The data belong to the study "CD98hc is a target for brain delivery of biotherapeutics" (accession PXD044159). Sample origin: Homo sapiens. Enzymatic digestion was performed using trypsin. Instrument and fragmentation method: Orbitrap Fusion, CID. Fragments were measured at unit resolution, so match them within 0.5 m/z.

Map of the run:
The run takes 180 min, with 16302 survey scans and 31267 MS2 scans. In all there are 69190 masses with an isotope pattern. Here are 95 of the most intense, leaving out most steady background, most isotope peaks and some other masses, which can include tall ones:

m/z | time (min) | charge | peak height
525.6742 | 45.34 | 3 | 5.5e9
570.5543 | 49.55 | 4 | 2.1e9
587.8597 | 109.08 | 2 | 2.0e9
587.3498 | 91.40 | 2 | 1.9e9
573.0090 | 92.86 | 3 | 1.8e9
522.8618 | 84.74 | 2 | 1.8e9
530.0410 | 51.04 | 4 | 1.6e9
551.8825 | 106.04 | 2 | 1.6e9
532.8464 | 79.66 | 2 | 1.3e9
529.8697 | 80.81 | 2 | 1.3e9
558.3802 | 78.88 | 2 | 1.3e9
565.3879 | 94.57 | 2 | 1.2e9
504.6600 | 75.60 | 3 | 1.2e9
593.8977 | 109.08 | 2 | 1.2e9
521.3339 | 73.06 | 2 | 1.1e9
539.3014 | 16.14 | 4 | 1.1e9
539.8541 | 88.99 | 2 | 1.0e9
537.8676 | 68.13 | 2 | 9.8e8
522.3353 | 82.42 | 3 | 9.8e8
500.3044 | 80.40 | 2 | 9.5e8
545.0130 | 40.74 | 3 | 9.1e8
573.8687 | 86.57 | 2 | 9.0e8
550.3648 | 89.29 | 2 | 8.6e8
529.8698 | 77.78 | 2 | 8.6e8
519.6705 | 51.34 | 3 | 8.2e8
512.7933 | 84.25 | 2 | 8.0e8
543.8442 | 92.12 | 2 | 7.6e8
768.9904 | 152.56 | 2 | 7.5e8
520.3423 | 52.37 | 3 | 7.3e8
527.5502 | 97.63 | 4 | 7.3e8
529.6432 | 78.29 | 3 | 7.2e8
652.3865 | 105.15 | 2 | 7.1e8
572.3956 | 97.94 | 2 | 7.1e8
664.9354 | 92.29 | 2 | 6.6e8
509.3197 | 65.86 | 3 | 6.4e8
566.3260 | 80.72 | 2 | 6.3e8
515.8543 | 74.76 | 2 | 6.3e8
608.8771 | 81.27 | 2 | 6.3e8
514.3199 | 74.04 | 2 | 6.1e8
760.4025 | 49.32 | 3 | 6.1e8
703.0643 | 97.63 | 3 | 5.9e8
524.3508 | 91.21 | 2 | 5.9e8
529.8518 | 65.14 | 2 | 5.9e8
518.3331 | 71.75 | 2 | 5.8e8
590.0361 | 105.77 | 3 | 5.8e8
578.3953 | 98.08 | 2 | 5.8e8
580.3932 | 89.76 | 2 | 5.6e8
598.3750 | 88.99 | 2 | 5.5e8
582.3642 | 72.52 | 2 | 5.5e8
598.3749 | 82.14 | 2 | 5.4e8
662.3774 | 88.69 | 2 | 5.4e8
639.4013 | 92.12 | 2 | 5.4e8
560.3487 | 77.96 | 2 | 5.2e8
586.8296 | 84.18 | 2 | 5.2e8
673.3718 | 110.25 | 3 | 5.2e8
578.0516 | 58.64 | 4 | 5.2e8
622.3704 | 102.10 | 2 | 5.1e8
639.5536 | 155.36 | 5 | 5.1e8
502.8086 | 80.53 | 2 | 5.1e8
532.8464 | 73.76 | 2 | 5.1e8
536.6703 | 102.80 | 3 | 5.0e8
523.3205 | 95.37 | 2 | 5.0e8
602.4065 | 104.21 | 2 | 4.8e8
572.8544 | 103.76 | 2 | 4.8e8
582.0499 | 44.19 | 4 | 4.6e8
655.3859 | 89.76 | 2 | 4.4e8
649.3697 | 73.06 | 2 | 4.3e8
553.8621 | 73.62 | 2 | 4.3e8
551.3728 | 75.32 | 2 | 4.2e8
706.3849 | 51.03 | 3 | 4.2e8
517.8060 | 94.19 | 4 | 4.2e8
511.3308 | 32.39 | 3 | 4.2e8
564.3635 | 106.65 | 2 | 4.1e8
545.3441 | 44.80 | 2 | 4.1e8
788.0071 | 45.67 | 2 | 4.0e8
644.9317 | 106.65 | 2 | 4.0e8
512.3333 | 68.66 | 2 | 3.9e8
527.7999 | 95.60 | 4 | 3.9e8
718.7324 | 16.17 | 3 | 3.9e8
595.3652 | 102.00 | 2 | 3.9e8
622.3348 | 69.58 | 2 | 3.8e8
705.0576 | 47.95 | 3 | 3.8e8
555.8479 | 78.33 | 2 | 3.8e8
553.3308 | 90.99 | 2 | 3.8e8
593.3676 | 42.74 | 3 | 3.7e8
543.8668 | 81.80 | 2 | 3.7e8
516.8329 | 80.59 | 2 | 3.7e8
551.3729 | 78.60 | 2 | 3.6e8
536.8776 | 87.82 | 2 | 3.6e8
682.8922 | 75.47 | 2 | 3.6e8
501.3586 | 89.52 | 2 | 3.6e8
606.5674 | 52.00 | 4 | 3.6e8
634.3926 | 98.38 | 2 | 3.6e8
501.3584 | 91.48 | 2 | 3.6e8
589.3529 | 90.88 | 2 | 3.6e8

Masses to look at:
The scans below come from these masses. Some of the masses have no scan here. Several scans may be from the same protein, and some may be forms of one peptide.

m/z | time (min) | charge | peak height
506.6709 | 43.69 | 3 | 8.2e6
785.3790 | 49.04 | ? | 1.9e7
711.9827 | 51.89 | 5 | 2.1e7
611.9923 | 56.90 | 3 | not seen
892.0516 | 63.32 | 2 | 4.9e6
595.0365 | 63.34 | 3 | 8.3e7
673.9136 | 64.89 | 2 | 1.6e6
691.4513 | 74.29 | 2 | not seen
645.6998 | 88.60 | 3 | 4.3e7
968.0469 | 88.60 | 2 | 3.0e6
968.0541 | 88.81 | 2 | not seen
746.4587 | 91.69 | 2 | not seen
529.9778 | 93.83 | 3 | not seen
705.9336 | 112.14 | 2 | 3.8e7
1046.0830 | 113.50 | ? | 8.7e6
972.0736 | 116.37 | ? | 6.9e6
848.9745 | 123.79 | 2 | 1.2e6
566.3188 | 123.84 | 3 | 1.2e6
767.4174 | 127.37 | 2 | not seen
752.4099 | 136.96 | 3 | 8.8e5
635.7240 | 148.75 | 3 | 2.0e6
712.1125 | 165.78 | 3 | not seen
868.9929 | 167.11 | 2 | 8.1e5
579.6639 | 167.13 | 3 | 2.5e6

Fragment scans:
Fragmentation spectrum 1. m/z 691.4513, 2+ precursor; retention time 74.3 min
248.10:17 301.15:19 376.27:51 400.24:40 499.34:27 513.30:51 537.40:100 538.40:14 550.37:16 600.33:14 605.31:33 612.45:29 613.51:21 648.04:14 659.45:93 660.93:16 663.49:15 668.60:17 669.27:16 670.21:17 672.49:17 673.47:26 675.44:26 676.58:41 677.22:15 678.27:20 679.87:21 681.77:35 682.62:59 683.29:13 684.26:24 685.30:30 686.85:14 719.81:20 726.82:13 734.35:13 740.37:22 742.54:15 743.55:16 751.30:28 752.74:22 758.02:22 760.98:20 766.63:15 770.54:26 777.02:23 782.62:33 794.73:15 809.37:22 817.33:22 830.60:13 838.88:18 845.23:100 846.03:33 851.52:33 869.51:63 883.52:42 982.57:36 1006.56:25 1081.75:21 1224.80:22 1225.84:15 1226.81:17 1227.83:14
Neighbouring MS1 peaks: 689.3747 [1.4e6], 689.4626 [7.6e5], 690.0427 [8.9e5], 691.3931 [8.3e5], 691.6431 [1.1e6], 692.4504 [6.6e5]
Peak annotations: 869.51 [b7]; 682.62 [prec-H2O²⁺]; 376.27 [y1]; 513.30 [y2]; 883.52 [y6]; 400.24 [b2]; 982.57 [y7]; 851.52 [b7-H2O]; 782.62 [y5]; 612.45 [y3]; 499.34 [b3]; 770.54 [b6]; 1006.56 [b8]; 1081.75 [y8]; 301.15 [b1]; 600.33 [b4]
Best hit: [TMT6plex]-AVVTGLVHK[TMT6plex], 0.99
Source protein: Malonate--CoA ligase ACSF3, mitochondrial (ACSF3, Q4G176)

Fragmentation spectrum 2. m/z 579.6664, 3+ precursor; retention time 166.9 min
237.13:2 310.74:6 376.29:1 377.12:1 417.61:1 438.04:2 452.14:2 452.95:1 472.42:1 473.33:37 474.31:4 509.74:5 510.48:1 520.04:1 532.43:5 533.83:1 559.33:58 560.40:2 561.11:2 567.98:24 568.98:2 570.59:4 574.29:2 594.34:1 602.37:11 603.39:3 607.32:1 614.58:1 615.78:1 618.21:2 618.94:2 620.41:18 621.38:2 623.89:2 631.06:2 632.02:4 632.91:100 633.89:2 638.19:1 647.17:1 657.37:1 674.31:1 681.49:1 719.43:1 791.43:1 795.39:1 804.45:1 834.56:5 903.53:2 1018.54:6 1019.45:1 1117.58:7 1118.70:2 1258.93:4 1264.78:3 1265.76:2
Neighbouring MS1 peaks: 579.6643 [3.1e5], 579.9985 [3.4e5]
Peak annotations: 632.91 [b8²⁺]; 559.33 [b7²⁺]; 473.33 [y2]; 620.41 [y3]; 602.37 [y3-H2O]; 1117.58 [b7]; 310.74 [y3²⁺]; 1018.54 [b6]; 834.56 [y5]; 509.74 [b6²⁺]; 474.31 [y2 13C]; 1264.78 [b8]; 903.53 [b5]; 452.14 [b5²⁺]; 1118.70 [b7 13C]; 621.38 [y3 13C]; 1265.76 [b8 13C]; 1019.45 [b6 13C]
Best hit: [TMT6plex]-LQM[Oxidation]WVDVFPK[TMT6plex], 0.99
Source protein: Myoferlin (MYOF, Q9NZM1)

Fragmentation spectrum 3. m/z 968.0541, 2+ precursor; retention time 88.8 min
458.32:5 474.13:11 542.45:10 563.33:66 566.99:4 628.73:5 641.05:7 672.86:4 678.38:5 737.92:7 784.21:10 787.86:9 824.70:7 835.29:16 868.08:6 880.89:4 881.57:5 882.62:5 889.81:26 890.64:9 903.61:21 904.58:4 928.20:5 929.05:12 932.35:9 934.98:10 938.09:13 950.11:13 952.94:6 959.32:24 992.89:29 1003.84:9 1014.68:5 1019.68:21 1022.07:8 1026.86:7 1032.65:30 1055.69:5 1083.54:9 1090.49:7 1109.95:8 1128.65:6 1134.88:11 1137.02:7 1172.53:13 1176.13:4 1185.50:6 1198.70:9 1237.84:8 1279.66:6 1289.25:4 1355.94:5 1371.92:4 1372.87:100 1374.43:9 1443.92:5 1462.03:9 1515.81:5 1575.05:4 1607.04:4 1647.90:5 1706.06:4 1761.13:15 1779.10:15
Peak annotations: 1372.87 [b8]; 563.33 [y4]; 1032.65 [b5]; 959.32 [prec-H2O²⁺]; 903.61 [y7]; 1761.13 [b11]; 474.13 [b2]; 1462.03 [y10]; 787.86 [y11²⁺]; 1355.94 [b8-NH3]; 678.38 [y5]; 1443.92 [y10-H2O]; 1014.68 [b5-H2O]; 1647.90 [b10]; 904.58 [y7 13C]; 1575.05 [y11]
Best hit: [TMT6plex]-MLSNK[TMT6plex]PQDFQIR, 0.90
Source protein: Myoferlin (MYOF, Q9NZM1)

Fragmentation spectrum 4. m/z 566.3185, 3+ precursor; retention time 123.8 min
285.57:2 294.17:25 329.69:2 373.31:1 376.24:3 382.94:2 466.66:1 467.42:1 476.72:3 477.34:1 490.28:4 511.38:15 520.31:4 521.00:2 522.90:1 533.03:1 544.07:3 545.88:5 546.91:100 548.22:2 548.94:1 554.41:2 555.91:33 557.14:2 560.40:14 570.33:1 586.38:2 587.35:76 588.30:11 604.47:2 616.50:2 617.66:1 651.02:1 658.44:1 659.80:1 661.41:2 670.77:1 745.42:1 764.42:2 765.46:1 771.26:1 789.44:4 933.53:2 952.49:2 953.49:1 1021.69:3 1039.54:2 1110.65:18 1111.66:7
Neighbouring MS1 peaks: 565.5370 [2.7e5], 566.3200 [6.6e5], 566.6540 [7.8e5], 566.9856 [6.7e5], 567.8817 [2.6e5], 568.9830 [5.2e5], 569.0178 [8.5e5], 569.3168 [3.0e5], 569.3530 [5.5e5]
Peak annotations: 546.91 [b7-H2O²⁺]; 587.35 [y3]; 555.91 [b7²⁺]; 294.17 [y3²⁺]; 1110.65 [b7]; 511.38 [b6-H2O²⁺ or b2-H2O]; 560.40 [prec-H2O³⁺]; 588.30 [y3 13C]; 1111.66 [b7 13C]; 520.31 [b6²⁺]; 490.28 [y2]; 789.44 [b4]; 376.24 [y1]; 476.72 [b5²⁺]; 661.41 [b9²⁺]; 329.69 [y4²⁺]; 1039.54 [b6]; 952.49 [b5]; 745.42 [y5]; 953.49 [b5 13C]
Best hit: [TMT6plex]-WLPYYSAPNK[TMT6plex], 0.99
Source protein: Papilin (PAPLN, O95428)

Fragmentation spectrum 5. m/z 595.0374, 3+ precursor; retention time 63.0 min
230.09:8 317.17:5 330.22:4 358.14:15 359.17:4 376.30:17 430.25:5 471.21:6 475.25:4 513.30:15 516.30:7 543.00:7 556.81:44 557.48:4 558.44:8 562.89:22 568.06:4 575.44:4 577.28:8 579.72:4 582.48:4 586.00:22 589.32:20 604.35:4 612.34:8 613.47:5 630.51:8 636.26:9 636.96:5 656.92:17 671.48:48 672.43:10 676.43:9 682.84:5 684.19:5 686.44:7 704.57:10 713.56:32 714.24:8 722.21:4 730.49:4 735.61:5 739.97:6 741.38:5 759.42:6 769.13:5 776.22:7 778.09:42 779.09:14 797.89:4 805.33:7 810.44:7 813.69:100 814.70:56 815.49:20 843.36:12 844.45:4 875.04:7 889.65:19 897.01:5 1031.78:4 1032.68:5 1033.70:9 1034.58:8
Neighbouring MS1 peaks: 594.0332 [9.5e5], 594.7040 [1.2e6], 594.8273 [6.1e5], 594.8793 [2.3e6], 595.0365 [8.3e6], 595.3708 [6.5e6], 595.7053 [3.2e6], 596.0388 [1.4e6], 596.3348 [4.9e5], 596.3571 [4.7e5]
Peak annotations: 671.48 [y4]; 556.81 [b8²⁺]; 713.56 [y11²⁺]; 589.32 [prec-H2O³⁺]; 376.30 [y1]; 656.92 [y10²⁺]; 358.14 [b1]; 843.36 [b6]; 672.43 [y4 13C]; 704.57 [b11²⁺ or y11-H2O²⁺]; 558.44 [b3]; 471.21 [b2]; 330.22 [a1]; 475.25 [y2]; 844.45 [b6 13C]
Best hit: [TMT6plex]-QLSGNNIRPVVK[TMT6plex], 0.98
Source protein: Myoferlin (MYOF, Q9NZM1)

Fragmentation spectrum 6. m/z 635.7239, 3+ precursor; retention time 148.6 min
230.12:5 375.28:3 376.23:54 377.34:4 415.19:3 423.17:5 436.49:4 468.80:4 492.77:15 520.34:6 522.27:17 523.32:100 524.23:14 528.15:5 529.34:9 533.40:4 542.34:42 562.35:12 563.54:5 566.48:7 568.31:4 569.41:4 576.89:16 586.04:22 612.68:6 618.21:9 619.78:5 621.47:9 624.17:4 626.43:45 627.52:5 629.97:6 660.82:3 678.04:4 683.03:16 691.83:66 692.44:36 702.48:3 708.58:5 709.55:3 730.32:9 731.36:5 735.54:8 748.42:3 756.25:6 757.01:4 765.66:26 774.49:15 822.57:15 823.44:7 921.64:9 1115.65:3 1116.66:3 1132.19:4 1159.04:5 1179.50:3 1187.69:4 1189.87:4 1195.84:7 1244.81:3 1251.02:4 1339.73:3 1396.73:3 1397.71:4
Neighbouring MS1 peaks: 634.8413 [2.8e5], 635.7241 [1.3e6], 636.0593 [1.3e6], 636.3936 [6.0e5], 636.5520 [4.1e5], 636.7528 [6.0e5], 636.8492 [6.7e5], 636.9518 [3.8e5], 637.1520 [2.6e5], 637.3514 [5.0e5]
Peak annotations: 523.32 [y2]; 691.83 [b11²⁺]; 376.23 [y1]; 626.43 [b10-H2O²⁺]; 542.34 [b8²⁺]; 765.66 [b12²⁺]; 586.04 [b9²⁺]; 576.89 [b9-H2O²⁺]; 683.03 [b11-H2O²⁺]; 774.49 [b5]; 492.77 [b7²⁺]; 822.57 [y5]; 524.23 [y2 13C]; 562.35 [b3]; 921.64 [y6]; 735.54 [y4]; 566.48 [y8²⁺]; 823.44 [y5 13C]; 563.54 [b3 13C]; 533.40 [b8-H2O²⁺]; 436.49 [b6²⁺]; 377.34 [y1 13C]
Best hit: FGK[TMT6plex]PDPIVSVIFK[TMT6plex], 0.99
Source protein: Myoferlin (MYOF, Q9NZM1)

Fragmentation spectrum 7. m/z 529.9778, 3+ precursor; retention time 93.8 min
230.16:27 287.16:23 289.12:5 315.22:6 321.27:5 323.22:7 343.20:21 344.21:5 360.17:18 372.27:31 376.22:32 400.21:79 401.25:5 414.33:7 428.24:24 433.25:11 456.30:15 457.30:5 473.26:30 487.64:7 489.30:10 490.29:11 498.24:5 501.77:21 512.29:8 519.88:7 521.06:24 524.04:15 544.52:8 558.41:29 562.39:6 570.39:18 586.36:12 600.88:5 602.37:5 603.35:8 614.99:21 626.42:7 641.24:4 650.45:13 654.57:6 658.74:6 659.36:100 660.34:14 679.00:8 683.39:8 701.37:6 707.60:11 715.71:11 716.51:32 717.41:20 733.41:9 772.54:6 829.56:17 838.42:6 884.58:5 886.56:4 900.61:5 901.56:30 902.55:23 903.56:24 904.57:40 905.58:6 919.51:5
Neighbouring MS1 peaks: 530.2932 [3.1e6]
Peak annotations: 473.26 [y5 or b2]; 558.41 [y11²⁺ or b8²⁺]; 428.24 [b6²⁺]; 501.77 [b7²⁺]; 614.99 [b9²⁺]; 343.20 [y4-NH3]; 570.39 [b3]; 360.17 [y4]; 456.30 [b2-NH3 or y5-NH3]; 524.04 [prec-H2O³⁺]; 650.45 [b10²⁺]; 586.36 [y6]; 707.60 [b12²⁺]; 733.41 [y7]; 679.00 [b11²⁺]; 289.12 [y3]; 919.51 [y9]
Best hit: [TMT6plex]-RSPVGEFLLAGGR, 0.99
Source protein: Tuberin (TSC2, P49815)

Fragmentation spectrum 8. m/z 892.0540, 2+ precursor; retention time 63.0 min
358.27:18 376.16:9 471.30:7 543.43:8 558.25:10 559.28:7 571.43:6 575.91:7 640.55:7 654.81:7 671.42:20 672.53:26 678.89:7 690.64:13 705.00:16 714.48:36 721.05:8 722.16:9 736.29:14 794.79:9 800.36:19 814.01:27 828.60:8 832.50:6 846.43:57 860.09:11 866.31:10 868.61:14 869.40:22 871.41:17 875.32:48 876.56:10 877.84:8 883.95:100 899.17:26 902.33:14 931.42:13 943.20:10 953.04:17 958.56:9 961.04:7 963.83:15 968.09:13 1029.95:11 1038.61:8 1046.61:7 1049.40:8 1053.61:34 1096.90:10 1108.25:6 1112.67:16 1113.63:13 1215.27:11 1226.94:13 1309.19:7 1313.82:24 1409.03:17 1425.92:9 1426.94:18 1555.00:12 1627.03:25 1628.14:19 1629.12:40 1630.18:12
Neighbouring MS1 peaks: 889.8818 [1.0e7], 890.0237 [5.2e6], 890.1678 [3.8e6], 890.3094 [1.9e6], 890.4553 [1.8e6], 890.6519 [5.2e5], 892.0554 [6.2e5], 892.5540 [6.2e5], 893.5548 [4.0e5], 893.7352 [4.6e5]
Same neutral mass as scan 5, in a different charge state and at about the same time. The peaks in common include that scan's b1, b2, b3, y1 and y4.
Peak annotations: 883.95 [prec-NH3²⁺]; 671.42 [y4]; 358.27 [b1]; 1112.67 [b8]; 1113.63 [b8 13C]; 558.25 [b3]; 1425.92 [y11]; 376.16 [y1]; 471.30 [b2]
Best hit: [TMT6plex]-QLSGNNIRPVVK[TMT6plex], 0.95
Source protein: Myoferlin (MYOF, Q9NZM1)

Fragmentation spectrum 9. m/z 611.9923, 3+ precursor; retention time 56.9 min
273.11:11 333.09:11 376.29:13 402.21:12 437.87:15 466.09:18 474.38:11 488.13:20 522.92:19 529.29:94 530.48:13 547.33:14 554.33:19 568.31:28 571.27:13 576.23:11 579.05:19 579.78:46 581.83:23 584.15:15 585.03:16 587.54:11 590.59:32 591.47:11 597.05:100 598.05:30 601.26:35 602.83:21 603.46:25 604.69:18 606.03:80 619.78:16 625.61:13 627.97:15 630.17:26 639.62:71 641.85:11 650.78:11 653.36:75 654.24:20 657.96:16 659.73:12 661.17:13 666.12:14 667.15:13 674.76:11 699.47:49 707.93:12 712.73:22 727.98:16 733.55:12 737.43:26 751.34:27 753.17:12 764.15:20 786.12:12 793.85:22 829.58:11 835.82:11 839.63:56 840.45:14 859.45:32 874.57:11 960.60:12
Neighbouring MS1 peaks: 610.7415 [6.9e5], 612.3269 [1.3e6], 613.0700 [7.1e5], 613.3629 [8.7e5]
Peak annotations: 597.05 [b9²⁺]; 529.29 [y5]; 606.03 [prec-H2O³⁺]; 699.47 [y7]; 859.45 [y8]; 568.31 [b8²⁺]; 751.34 [b12²⁺]; 437.87 [b6²⁺]; 530.48 [y5 13C]; 960.60 [y9]; 402.21 [b5²⁺]; 874.57 [b6]; 333.09 [y3]
Best hit: [TMT6plex]-RGSLC[Carbamidomethyl]ATC[Carbamidomethyl]GLPVTGR, 0.99
Source protein: Transforming growth factor beta-1-induced transcript 1 protein (TGFB1I1, O43294)

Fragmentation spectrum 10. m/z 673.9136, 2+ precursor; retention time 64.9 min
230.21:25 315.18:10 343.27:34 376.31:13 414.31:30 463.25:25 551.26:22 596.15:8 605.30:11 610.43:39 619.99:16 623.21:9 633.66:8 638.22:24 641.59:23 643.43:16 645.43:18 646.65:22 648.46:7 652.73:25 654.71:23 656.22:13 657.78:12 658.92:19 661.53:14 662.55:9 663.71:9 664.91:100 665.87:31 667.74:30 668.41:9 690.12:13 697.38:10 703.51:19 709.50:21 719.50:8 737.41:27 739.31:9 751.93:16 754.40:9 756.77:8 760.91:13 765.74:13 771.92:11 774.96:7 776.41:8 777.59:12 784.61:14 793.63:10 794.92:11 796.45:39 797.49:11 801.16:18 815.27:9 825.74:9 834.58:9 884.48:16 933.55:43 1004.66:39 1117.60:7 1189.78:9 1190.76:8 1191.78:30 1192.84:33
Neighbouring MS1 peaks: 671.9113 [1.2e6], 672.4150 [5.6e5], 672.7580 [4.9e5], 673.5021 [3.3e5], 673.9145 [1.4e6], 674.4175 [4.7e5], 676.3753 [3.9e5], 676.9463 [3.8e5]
Peak annotations: 664.91 [prec-H2O²⁺]; 933.55 [y6]; 610.43 [y3]; 796.45 [y5]; 1004.66 [y7]; 343.27 [b1]; 414.31 [b2]; 737.41 [b5]; 463.25 [y2]; 551.26 [b3]; 709.50 [y4]; 884.48 [b6]; 376.31 [y1]; 797.49 [y5 13C]; 315.18 [a1]; 719.50 [b5-H2O]
Best hit: [TMT6plex]-IAHSVFSK[TMT6plex], 0.99
Source protein: Long-chain fatty acid transport protein 1 (SLC27A1, Q6PCB7)

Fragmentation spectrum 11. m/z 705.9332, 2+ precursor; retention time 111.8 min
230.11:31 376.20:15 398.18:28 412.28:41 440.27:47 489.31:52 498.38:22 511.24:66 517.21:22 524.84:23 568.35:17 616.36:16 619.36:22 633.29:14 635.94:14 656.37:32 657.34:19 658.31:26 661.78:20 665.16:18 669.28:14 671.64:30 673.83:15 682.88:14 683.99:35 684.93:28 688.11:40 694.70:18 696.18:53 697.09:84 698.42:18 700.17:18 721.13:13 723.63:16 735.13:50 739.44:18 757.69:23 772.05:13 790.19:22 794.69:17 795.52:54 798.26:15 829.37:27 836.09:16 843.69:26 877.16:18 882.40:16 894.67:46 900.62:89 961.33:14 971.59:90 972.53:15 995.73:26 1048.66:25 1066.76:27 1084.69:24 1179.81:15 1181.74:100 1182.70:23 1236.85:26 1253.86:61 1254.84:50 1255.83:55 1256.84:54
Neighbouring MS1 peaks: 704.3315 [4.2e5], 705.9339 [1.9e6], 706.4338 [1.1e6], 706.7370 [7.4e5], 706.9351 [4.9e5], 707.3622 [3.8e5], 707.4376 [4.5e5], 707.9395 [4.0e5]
Peak annotations: 971.59 [y10]; 900.62 [y9]; 697.09 [prec-H2O²⁺]; 511.24 [b3]; 795.52 [b6]; 440.27 [b2]; 894.67 [b7]; 412.28 [a2]; 398.18 [y4-H2O]; 1066.76 [b9]; 843.69 [y8]; 1236.85 [b11]; 995.73 [b8]; 1048.66 [b9-H2O]; 1084.69 [y11]; 517.21 [y5]; 698.42 [y7-NH3]; 568.35 [b4]; 616.36 [y6]; 1179.81 [b10]; 972.53 [y10 13C]
Best hit: [TMT6plex]-PIAGQVVTALGR, 0.99
Source protein: Transforming growth factor beta-1-induced transcript 1 protein (TGFB1I1, O43294)

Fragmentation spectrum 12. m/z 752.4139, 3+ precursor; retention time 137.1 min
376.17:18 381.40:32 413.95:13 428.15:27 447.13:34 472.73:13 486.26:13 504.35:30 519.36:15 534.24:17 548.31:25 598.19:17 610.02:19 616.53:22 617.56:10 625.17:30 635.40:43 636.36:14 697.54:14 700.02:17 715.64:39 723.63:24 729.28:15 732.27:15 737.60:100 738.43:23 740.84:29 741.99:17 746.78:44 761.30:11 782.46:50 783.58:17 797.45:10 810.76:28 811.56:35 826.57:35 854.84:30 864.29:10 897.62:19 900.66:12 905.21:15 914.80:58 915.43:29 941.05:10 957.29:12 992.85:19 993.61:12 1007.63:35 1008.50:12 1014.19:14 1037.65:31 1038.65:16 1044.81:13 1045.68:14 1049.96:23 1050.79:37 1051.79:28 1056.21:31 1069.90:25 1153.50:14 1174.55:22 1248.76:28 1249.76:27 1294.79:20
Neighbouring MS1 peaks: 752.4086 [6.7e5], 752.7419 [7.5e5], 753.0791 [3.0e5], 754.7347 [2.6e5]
Peak annotations: 914.80 [b15²⁺]; 746.78 [prec-H2O³⁺]; 715.64 [y12²⁺]; 826.57 [b6]; 428.15 [y3]; 1294.79 [b10]; 992.85 [b16²⁺]; 897.62 [b7]; 697.54 [b5]; 1044.81 [b8]; 900.66 [y16²⁺]; 957.29 [y17²⁺]; 864.29 [y7]
Best hit: [TMT6plex]-LLAAVEAFYSPPSHDRPR, 0.90
Source protein: Calcium homeostasis endoplasmic reticulum protein (CHERP, Q8IWX8)

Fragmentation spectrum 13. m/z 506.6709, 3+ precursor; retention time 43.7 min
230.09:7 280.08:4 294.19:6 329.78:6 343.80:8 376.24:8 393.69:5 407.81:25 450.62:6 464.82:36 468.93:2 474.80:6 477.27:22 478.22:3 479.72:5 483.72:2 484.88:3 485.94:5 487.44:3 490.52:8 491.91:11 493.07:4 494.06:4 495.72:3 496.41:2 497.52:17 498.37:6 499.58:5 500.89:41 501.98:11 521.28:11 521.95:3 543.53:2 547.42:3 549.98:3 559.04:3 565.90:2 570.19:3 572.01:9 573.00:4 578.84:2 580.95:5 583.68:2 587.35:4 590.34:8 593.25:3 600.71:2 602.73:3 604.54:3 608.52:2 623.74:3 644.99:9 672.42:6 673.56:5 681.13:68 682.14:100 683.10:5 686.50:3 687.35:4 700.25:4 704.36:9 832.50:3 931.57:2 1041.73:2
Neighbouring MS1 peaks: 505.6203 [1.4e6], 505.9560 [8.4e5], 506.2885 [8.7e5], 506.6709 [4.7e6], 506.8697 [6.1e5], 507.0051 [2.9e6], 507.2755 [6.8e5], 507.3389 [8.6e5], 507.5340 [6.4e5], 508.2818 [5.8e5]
Peak annotations: 500.89 [prec-H2O³⁺]; 464.82 [b4²⁺]; 407.81 [b3²⁺ or y5-H2O²⁺]; 477.27 [y2]; 521.28 [b5²⁺]; 572.01 [b6²⁺]; 704.36 [y4]; 590.34 [y3]; 376.24 [y1]; 587.35 [b1]; 686.50 [b2]; 832.50 [y5]; 478.22 [y2 13C]; 931.57 [y6]; 1041.73 [b5]
Best hit: [TMT6plex]-K[TMT6plex]VQNITK[TMT6plex], 0.99
Source protein: Excitatory amino acid transporter 1 (SLC1A3, P43003)

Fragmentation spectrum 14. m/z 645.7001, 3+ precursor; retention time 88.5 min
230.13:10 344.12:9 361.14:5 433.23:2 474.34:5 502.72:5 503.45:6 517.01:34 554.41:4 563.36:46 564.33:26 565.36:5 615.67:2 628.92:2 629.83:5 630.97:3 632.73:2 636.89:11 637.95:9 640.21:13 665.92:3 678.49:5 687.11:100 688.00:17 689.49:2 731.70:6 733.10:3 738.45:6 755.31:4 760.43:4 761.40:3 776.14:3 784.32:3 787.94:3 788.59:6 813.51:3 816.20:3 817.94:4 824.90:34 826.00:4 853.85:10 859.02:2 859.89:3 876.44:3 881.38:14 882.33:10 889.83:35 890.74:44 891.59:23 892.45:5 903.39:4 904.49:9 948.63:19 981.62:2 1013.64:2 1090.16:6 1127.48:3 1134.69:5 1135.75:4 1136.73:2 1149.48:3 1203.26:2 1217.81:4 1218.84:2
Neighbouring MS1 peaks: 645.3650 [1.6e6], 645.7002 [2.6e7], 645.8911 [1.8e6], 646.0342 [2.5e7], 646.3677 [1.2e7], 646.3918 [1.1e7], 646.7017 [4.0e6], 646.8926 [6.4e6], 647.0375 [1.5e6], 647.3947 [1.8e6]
Same neutral mass as scan 3, in a different charge state and at about the same time. Recurring here: that scan's b2, y4, y7 and y11²⁺.
Peak annotations: 687.11 [b8²⁺]; 563.36 [y4]; 517.01 [b5²⁺]; 824.90 [b10²⁺]; 881.38 [b11²⁺]; 731.70 [y10²⁺]; 361.14 [b1]; 474.34 [b2]; 903.39 [y7]; 760.43 [b9²⁺]; 787.94 [y11²⁺]
Best hit: [TMT6plex]-MLSNK[TMT6plex]PQDFQIR, 0.99
Source protein: Myoferlin (MYOF, Q9NZM1)

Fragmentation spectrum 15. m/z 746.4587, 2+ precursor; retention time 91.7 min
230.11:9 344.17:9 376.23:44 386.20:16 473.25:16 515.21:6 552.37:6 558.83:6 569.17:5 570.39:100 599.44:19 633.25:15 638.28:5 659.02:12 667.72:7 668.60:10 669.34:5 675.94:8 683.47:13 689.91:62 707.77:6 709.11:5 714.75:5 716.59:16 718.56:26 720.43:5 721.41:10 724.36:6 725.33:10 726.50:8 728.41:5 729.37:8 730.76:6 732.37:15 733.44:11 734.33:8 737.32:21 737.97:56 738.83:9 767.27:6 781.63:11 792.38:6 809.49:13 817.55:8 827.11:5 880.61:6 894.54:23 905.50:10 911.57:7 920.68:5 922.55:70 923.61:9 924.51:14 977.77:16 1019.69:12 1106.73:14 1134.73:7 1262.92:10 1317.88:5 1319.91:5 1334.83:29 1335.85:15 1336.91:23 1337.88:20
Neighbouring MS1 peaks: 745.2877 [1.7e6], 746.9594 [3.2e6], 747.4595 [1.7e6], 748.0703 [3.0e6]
Peak annotations: 570.39 [y3]; 922.55 [b5]; 376.23 [y1]; 894.54 [a5]; 737.32 [prec-H2O²⁺]; 977.77 [y6]; 386.20 [b1]; 473.25 [y2]; 1106.73 [y7]; 809.49 [b4]; 683.47 [y4]; 1019.69 [b6]; 905.50 [b5-NH3]; 923.61 [b5 13C]; 552.37 [y3-H2O]; 558.83 [b7²⁺]; 792.38 [b4-NH3]; 515.21 [b2]
Best hit: [TMT6plex]-REFFLPPK[TMT6plex], 0.99
Source protein: Myoferlin (MYOF, Q9NZM1)

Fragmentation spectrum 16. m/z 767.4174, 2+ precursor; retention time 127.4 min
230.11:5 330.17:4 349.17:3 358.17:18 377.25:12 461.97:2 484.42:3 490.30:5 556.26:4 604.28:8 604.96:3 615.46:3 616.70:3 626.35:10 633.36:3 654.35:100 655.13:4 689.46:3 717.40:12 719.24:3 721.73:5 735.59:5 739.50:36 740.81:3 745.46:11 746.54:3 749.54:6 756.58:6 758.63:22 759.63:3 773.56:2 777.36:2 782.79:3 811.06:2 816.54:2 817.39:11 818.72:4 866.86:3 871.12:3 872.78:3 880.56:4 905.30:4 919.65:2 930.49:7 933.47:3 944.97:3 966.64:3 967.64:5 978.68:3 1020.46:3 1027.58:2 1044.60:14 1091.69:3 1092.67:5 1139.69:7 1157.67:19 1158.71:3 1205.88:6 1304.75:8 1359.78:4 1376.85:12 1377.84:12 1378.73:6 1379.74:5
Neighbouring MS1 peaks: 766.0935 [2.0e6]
Peak annotations: 654.35 [y6]; 758.63 [prec-H2O²⁺]; 1157.67 [y10]; 1044.60 [y9]; 717.40 [b4]; 377.25 [b1]; 817.39 [y7]; 604.28 [b3]; 930.49 [y8]; 490.30 [b2]; 967.64 [b6]; 1359.78 [b10]; 880.56 [b5]; 1158.71 [y10 13C]; 349.17 [a1]; 689.46 [a4]; 1027.58 [y9-NH3]
Best hit: [TMT6plex]-FLNIYSATYGR, 0.99
Source protein: Protein eva-1 homolog C (EVA1C, P58658)

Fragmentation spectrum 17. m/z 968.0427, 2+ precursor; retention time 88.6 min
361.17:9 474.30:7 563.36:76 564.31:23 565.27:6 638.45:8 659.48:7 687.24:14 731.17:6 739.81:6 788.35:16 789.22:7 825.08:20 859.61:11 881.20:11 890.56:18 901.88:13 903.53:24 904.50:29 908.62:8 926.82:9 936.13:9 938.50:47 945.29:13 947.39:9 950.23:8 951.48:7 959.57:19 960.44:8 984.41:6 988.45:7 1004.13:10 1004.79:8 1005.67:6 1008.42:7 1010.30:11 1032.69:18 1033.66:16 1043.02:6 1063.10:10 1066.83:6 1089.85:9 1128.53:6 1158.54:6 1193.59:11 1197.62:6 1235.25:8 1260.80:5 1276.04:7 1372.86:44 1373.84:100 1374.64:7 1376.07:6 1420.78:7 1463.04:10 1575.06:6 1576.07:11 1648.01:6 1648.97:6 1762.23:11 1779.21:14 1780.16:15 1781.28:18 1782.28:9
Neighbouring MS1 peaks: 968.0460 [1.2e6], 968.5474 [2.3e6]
The same neutral mass as scan 14, in a different charge state and at about the same time. The peaks in common include scan 14's b1, b2, b11²⁺, y4 and y7.
Peak annotations: 563.36 [y4]; 1372.86 [b8]; 903.53 [y7]; 564.31 [y4 13C]; 1032.69 [b5]; 788.35 [y11²⁺ or y6-H2O]; 881.20 [b11²⁺]; 361.17 [b1]; 1004.79 [a5]; 474.30 [b2]; 1648.97 [b10 13C]; 1648.01 [b10]; 1575.06 [y11]; 1260.80 [y8]
Best hit: [TMT6plex]-MLSNK[TMT6plex]PQDFQIR, 0.99
Source protein: Myoferlin (MYOF, Q9NZM1)

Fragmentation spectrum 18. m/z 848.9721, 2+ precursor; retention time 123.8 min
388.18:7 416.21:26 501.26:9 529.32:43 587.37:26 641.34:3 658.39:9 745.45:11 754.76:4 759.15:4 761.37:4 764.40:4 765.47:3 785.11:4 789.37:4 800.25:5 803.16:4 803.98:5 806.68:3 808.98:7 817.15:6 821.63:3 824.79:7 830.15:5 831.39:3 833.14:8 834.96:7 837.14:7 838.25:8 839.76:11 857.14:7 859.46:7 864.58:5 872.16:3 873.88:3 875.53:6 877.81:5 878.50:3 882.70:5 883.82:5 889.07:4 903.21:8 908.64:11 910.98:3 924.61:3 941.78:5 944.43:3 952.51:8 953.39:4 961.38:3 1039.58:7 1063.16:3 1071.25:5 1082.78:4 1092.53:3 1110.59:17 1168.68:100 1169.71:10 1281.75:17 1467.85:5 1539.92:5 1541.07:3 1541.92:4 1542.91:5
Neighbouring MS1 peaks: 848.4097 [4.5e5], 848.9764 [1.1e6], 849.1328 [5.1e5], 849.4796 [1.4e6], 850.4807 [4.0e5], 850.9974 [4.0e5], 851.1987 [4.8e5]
Same neutral mass as scan 4, at another charge and at about the same time. Shared peaks include scan 4's b4, b5, b6, b7, y3 and y5.
Peak annotations: 1168.68 [y8]; 529.32 [b2]; 416.21 [b1]; 587.37 [y3]; 1281.75 [y9]; 1110.59 [b7]; 745.45 [y5]; 908.64 [y6]; 839.76 [prec-H2O²⁺]; 1169.71 [y8 13C]; 501.26 [a2]; 658.39 [y4]; 952.51 [b5]; 1039.58 [b6]; 388.18 [a1]; 761.37 [a4]; 789.37 [b4]; 953.39 [b5 13C]; 1092.53 [b7-H2O]
Best hit: [TMT6plex]-WLPYYSAPNK[TMT6plex], 0.99
Source protein: Papilin (PAPLN, O95428)

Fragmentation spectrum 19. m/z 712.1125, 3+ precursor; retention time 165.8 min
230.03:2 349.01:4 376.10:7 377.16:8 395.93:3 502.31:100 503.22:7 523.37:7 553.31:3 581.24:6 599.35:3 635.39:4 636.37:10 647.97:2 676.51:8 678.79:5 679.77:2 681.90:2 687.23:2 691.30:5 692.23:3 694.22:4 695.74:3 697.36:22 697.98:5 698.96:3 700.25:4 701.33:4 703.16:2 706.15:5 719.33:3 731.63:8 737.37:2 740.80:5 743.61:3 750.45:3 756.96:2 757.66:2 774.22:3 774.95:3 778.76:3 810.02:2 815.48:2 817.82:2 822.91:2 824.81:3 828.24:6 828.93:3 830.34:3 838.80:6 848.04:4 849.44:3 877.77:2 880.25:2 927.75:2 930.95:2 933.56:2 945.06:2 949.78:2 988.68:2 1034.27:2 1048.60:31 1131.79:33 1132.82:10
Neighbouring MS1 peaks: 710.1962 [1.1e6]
Peak annotations: 502.31 [b5²⁺]; 1131.79 [y8]; 636.37 [y3]; 1132.82 [y8 13C]; 377.16 [b1]; 376.10 [y1]; 523.37 [y2]
Best hit: [TMT6plex]-FGK[TMT6plex]PDPIVSVIFK[TMT6plex], 0.95
Source protein: Myoferlin (MYOF, Q9NZM1)

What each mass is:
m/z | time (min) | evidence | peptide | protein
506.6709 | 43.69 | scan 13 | [TMT6plex]-K[TMT6plex]VQNITK[TMT6plex] | SLC1A3
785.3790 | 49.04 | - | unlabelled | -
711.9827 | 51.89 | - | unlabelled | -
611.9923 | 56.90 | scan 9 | [TMT6plex]-RGSLC[Carbamidomethyl]ATC[Carbamidomethyl]GLPVTGR | TGFB1I1
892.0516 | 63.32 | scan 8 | [TMT6plex]-QLSGNNIRPVVK[TMT6plex] | MYOF
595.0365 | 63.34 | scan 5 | [TMT6plex]-QLSGNNIRPVVK[TMT6plex] | MYOF
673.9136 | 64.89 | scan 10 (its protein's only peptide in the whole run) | [TMT6plex]-IAHSVFSK[TMT6plex] | SLC27A1 (rests on one peptide)
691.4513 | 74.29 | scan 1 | [TMT6plex]-AVVTGLVHK[TMT6plex] | ACSF3
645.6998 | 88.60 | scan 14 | [TMT6plex]-MLSNK[TMT6plex]PQDFQIR | MYOF
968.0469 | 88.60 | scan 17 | [TMT6plex]-MLSNK[TMT6plex]PQDFQIR | MYOF
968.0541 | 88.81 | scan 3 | [TMT6plex]-MLSNK[TMT6plex]PQDFQIR | MYOF
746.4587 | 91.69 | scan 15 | [TMT6plex]-REFFLPPK[TMT6plex] | MYOF
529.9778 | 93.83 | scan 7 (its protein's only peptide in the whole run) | [TMT6plex]-RSPVGEFLLAGGR | TSC2 (rests on one peptide)
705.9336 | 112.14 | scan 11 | [TMT6plex]-PIAGQVVTALGR | TGFB1I1
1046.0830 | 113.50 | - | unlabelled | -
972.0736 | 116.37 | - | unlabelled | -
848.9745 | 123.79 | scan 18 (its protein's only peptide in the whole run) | [TMT6plex]-WLPYYSAPNK[TMT6plex] | PAPLN (rests on one peptide)
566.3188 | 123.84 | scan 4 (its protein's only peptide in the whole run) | [TMT6plex]-WLPYYSAPNK[TMT6plex] | PAPLN (rests on one peptide)
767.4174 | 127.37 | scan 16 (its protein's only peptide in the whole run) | [TMT6plex]-FLNIYSATYGR | EVA1C (rests on one peptide)
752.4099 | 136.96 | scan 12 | [TMT6plex]-LLAAVEAFYSPPSHDRPR | CHERP
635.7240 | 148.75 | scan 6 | FGK[TMT6plex]PDPIVSVIFK[TMT6plex] | MYOF
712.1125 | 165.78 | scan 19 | [TMT6plex]-FGK[TMT6plex]PDPIVSVIFK[TMT6plex] | MYOF
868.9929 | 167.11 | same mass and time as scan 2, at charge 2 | [TMT6plex]-LQM[Oxidation]WVDVFPK[TMT6plex] | MYOF
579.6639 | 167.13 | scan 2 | [TMT6plex]-LQM[Oxidation]WVDVFPK[TMT6plex] | MYOF

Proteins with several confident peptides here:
- Scans 2, 3, 5, 6, 8, 14, 15, 17 and 19: 5 peptides of Myoferlin (MYOF, Q9NZM1). These scans cover residues 17-29, 191-202, 210-221, 896-903 and 1760-1769 of its 2061 residues.
- Scans 9 and 11: 2 peptides of Transforming growth factor beta-1-induced transcript 1 protein (TGFB1I1, O43294). These scans cover residues 234-245 and 401-415 of its 461 residues.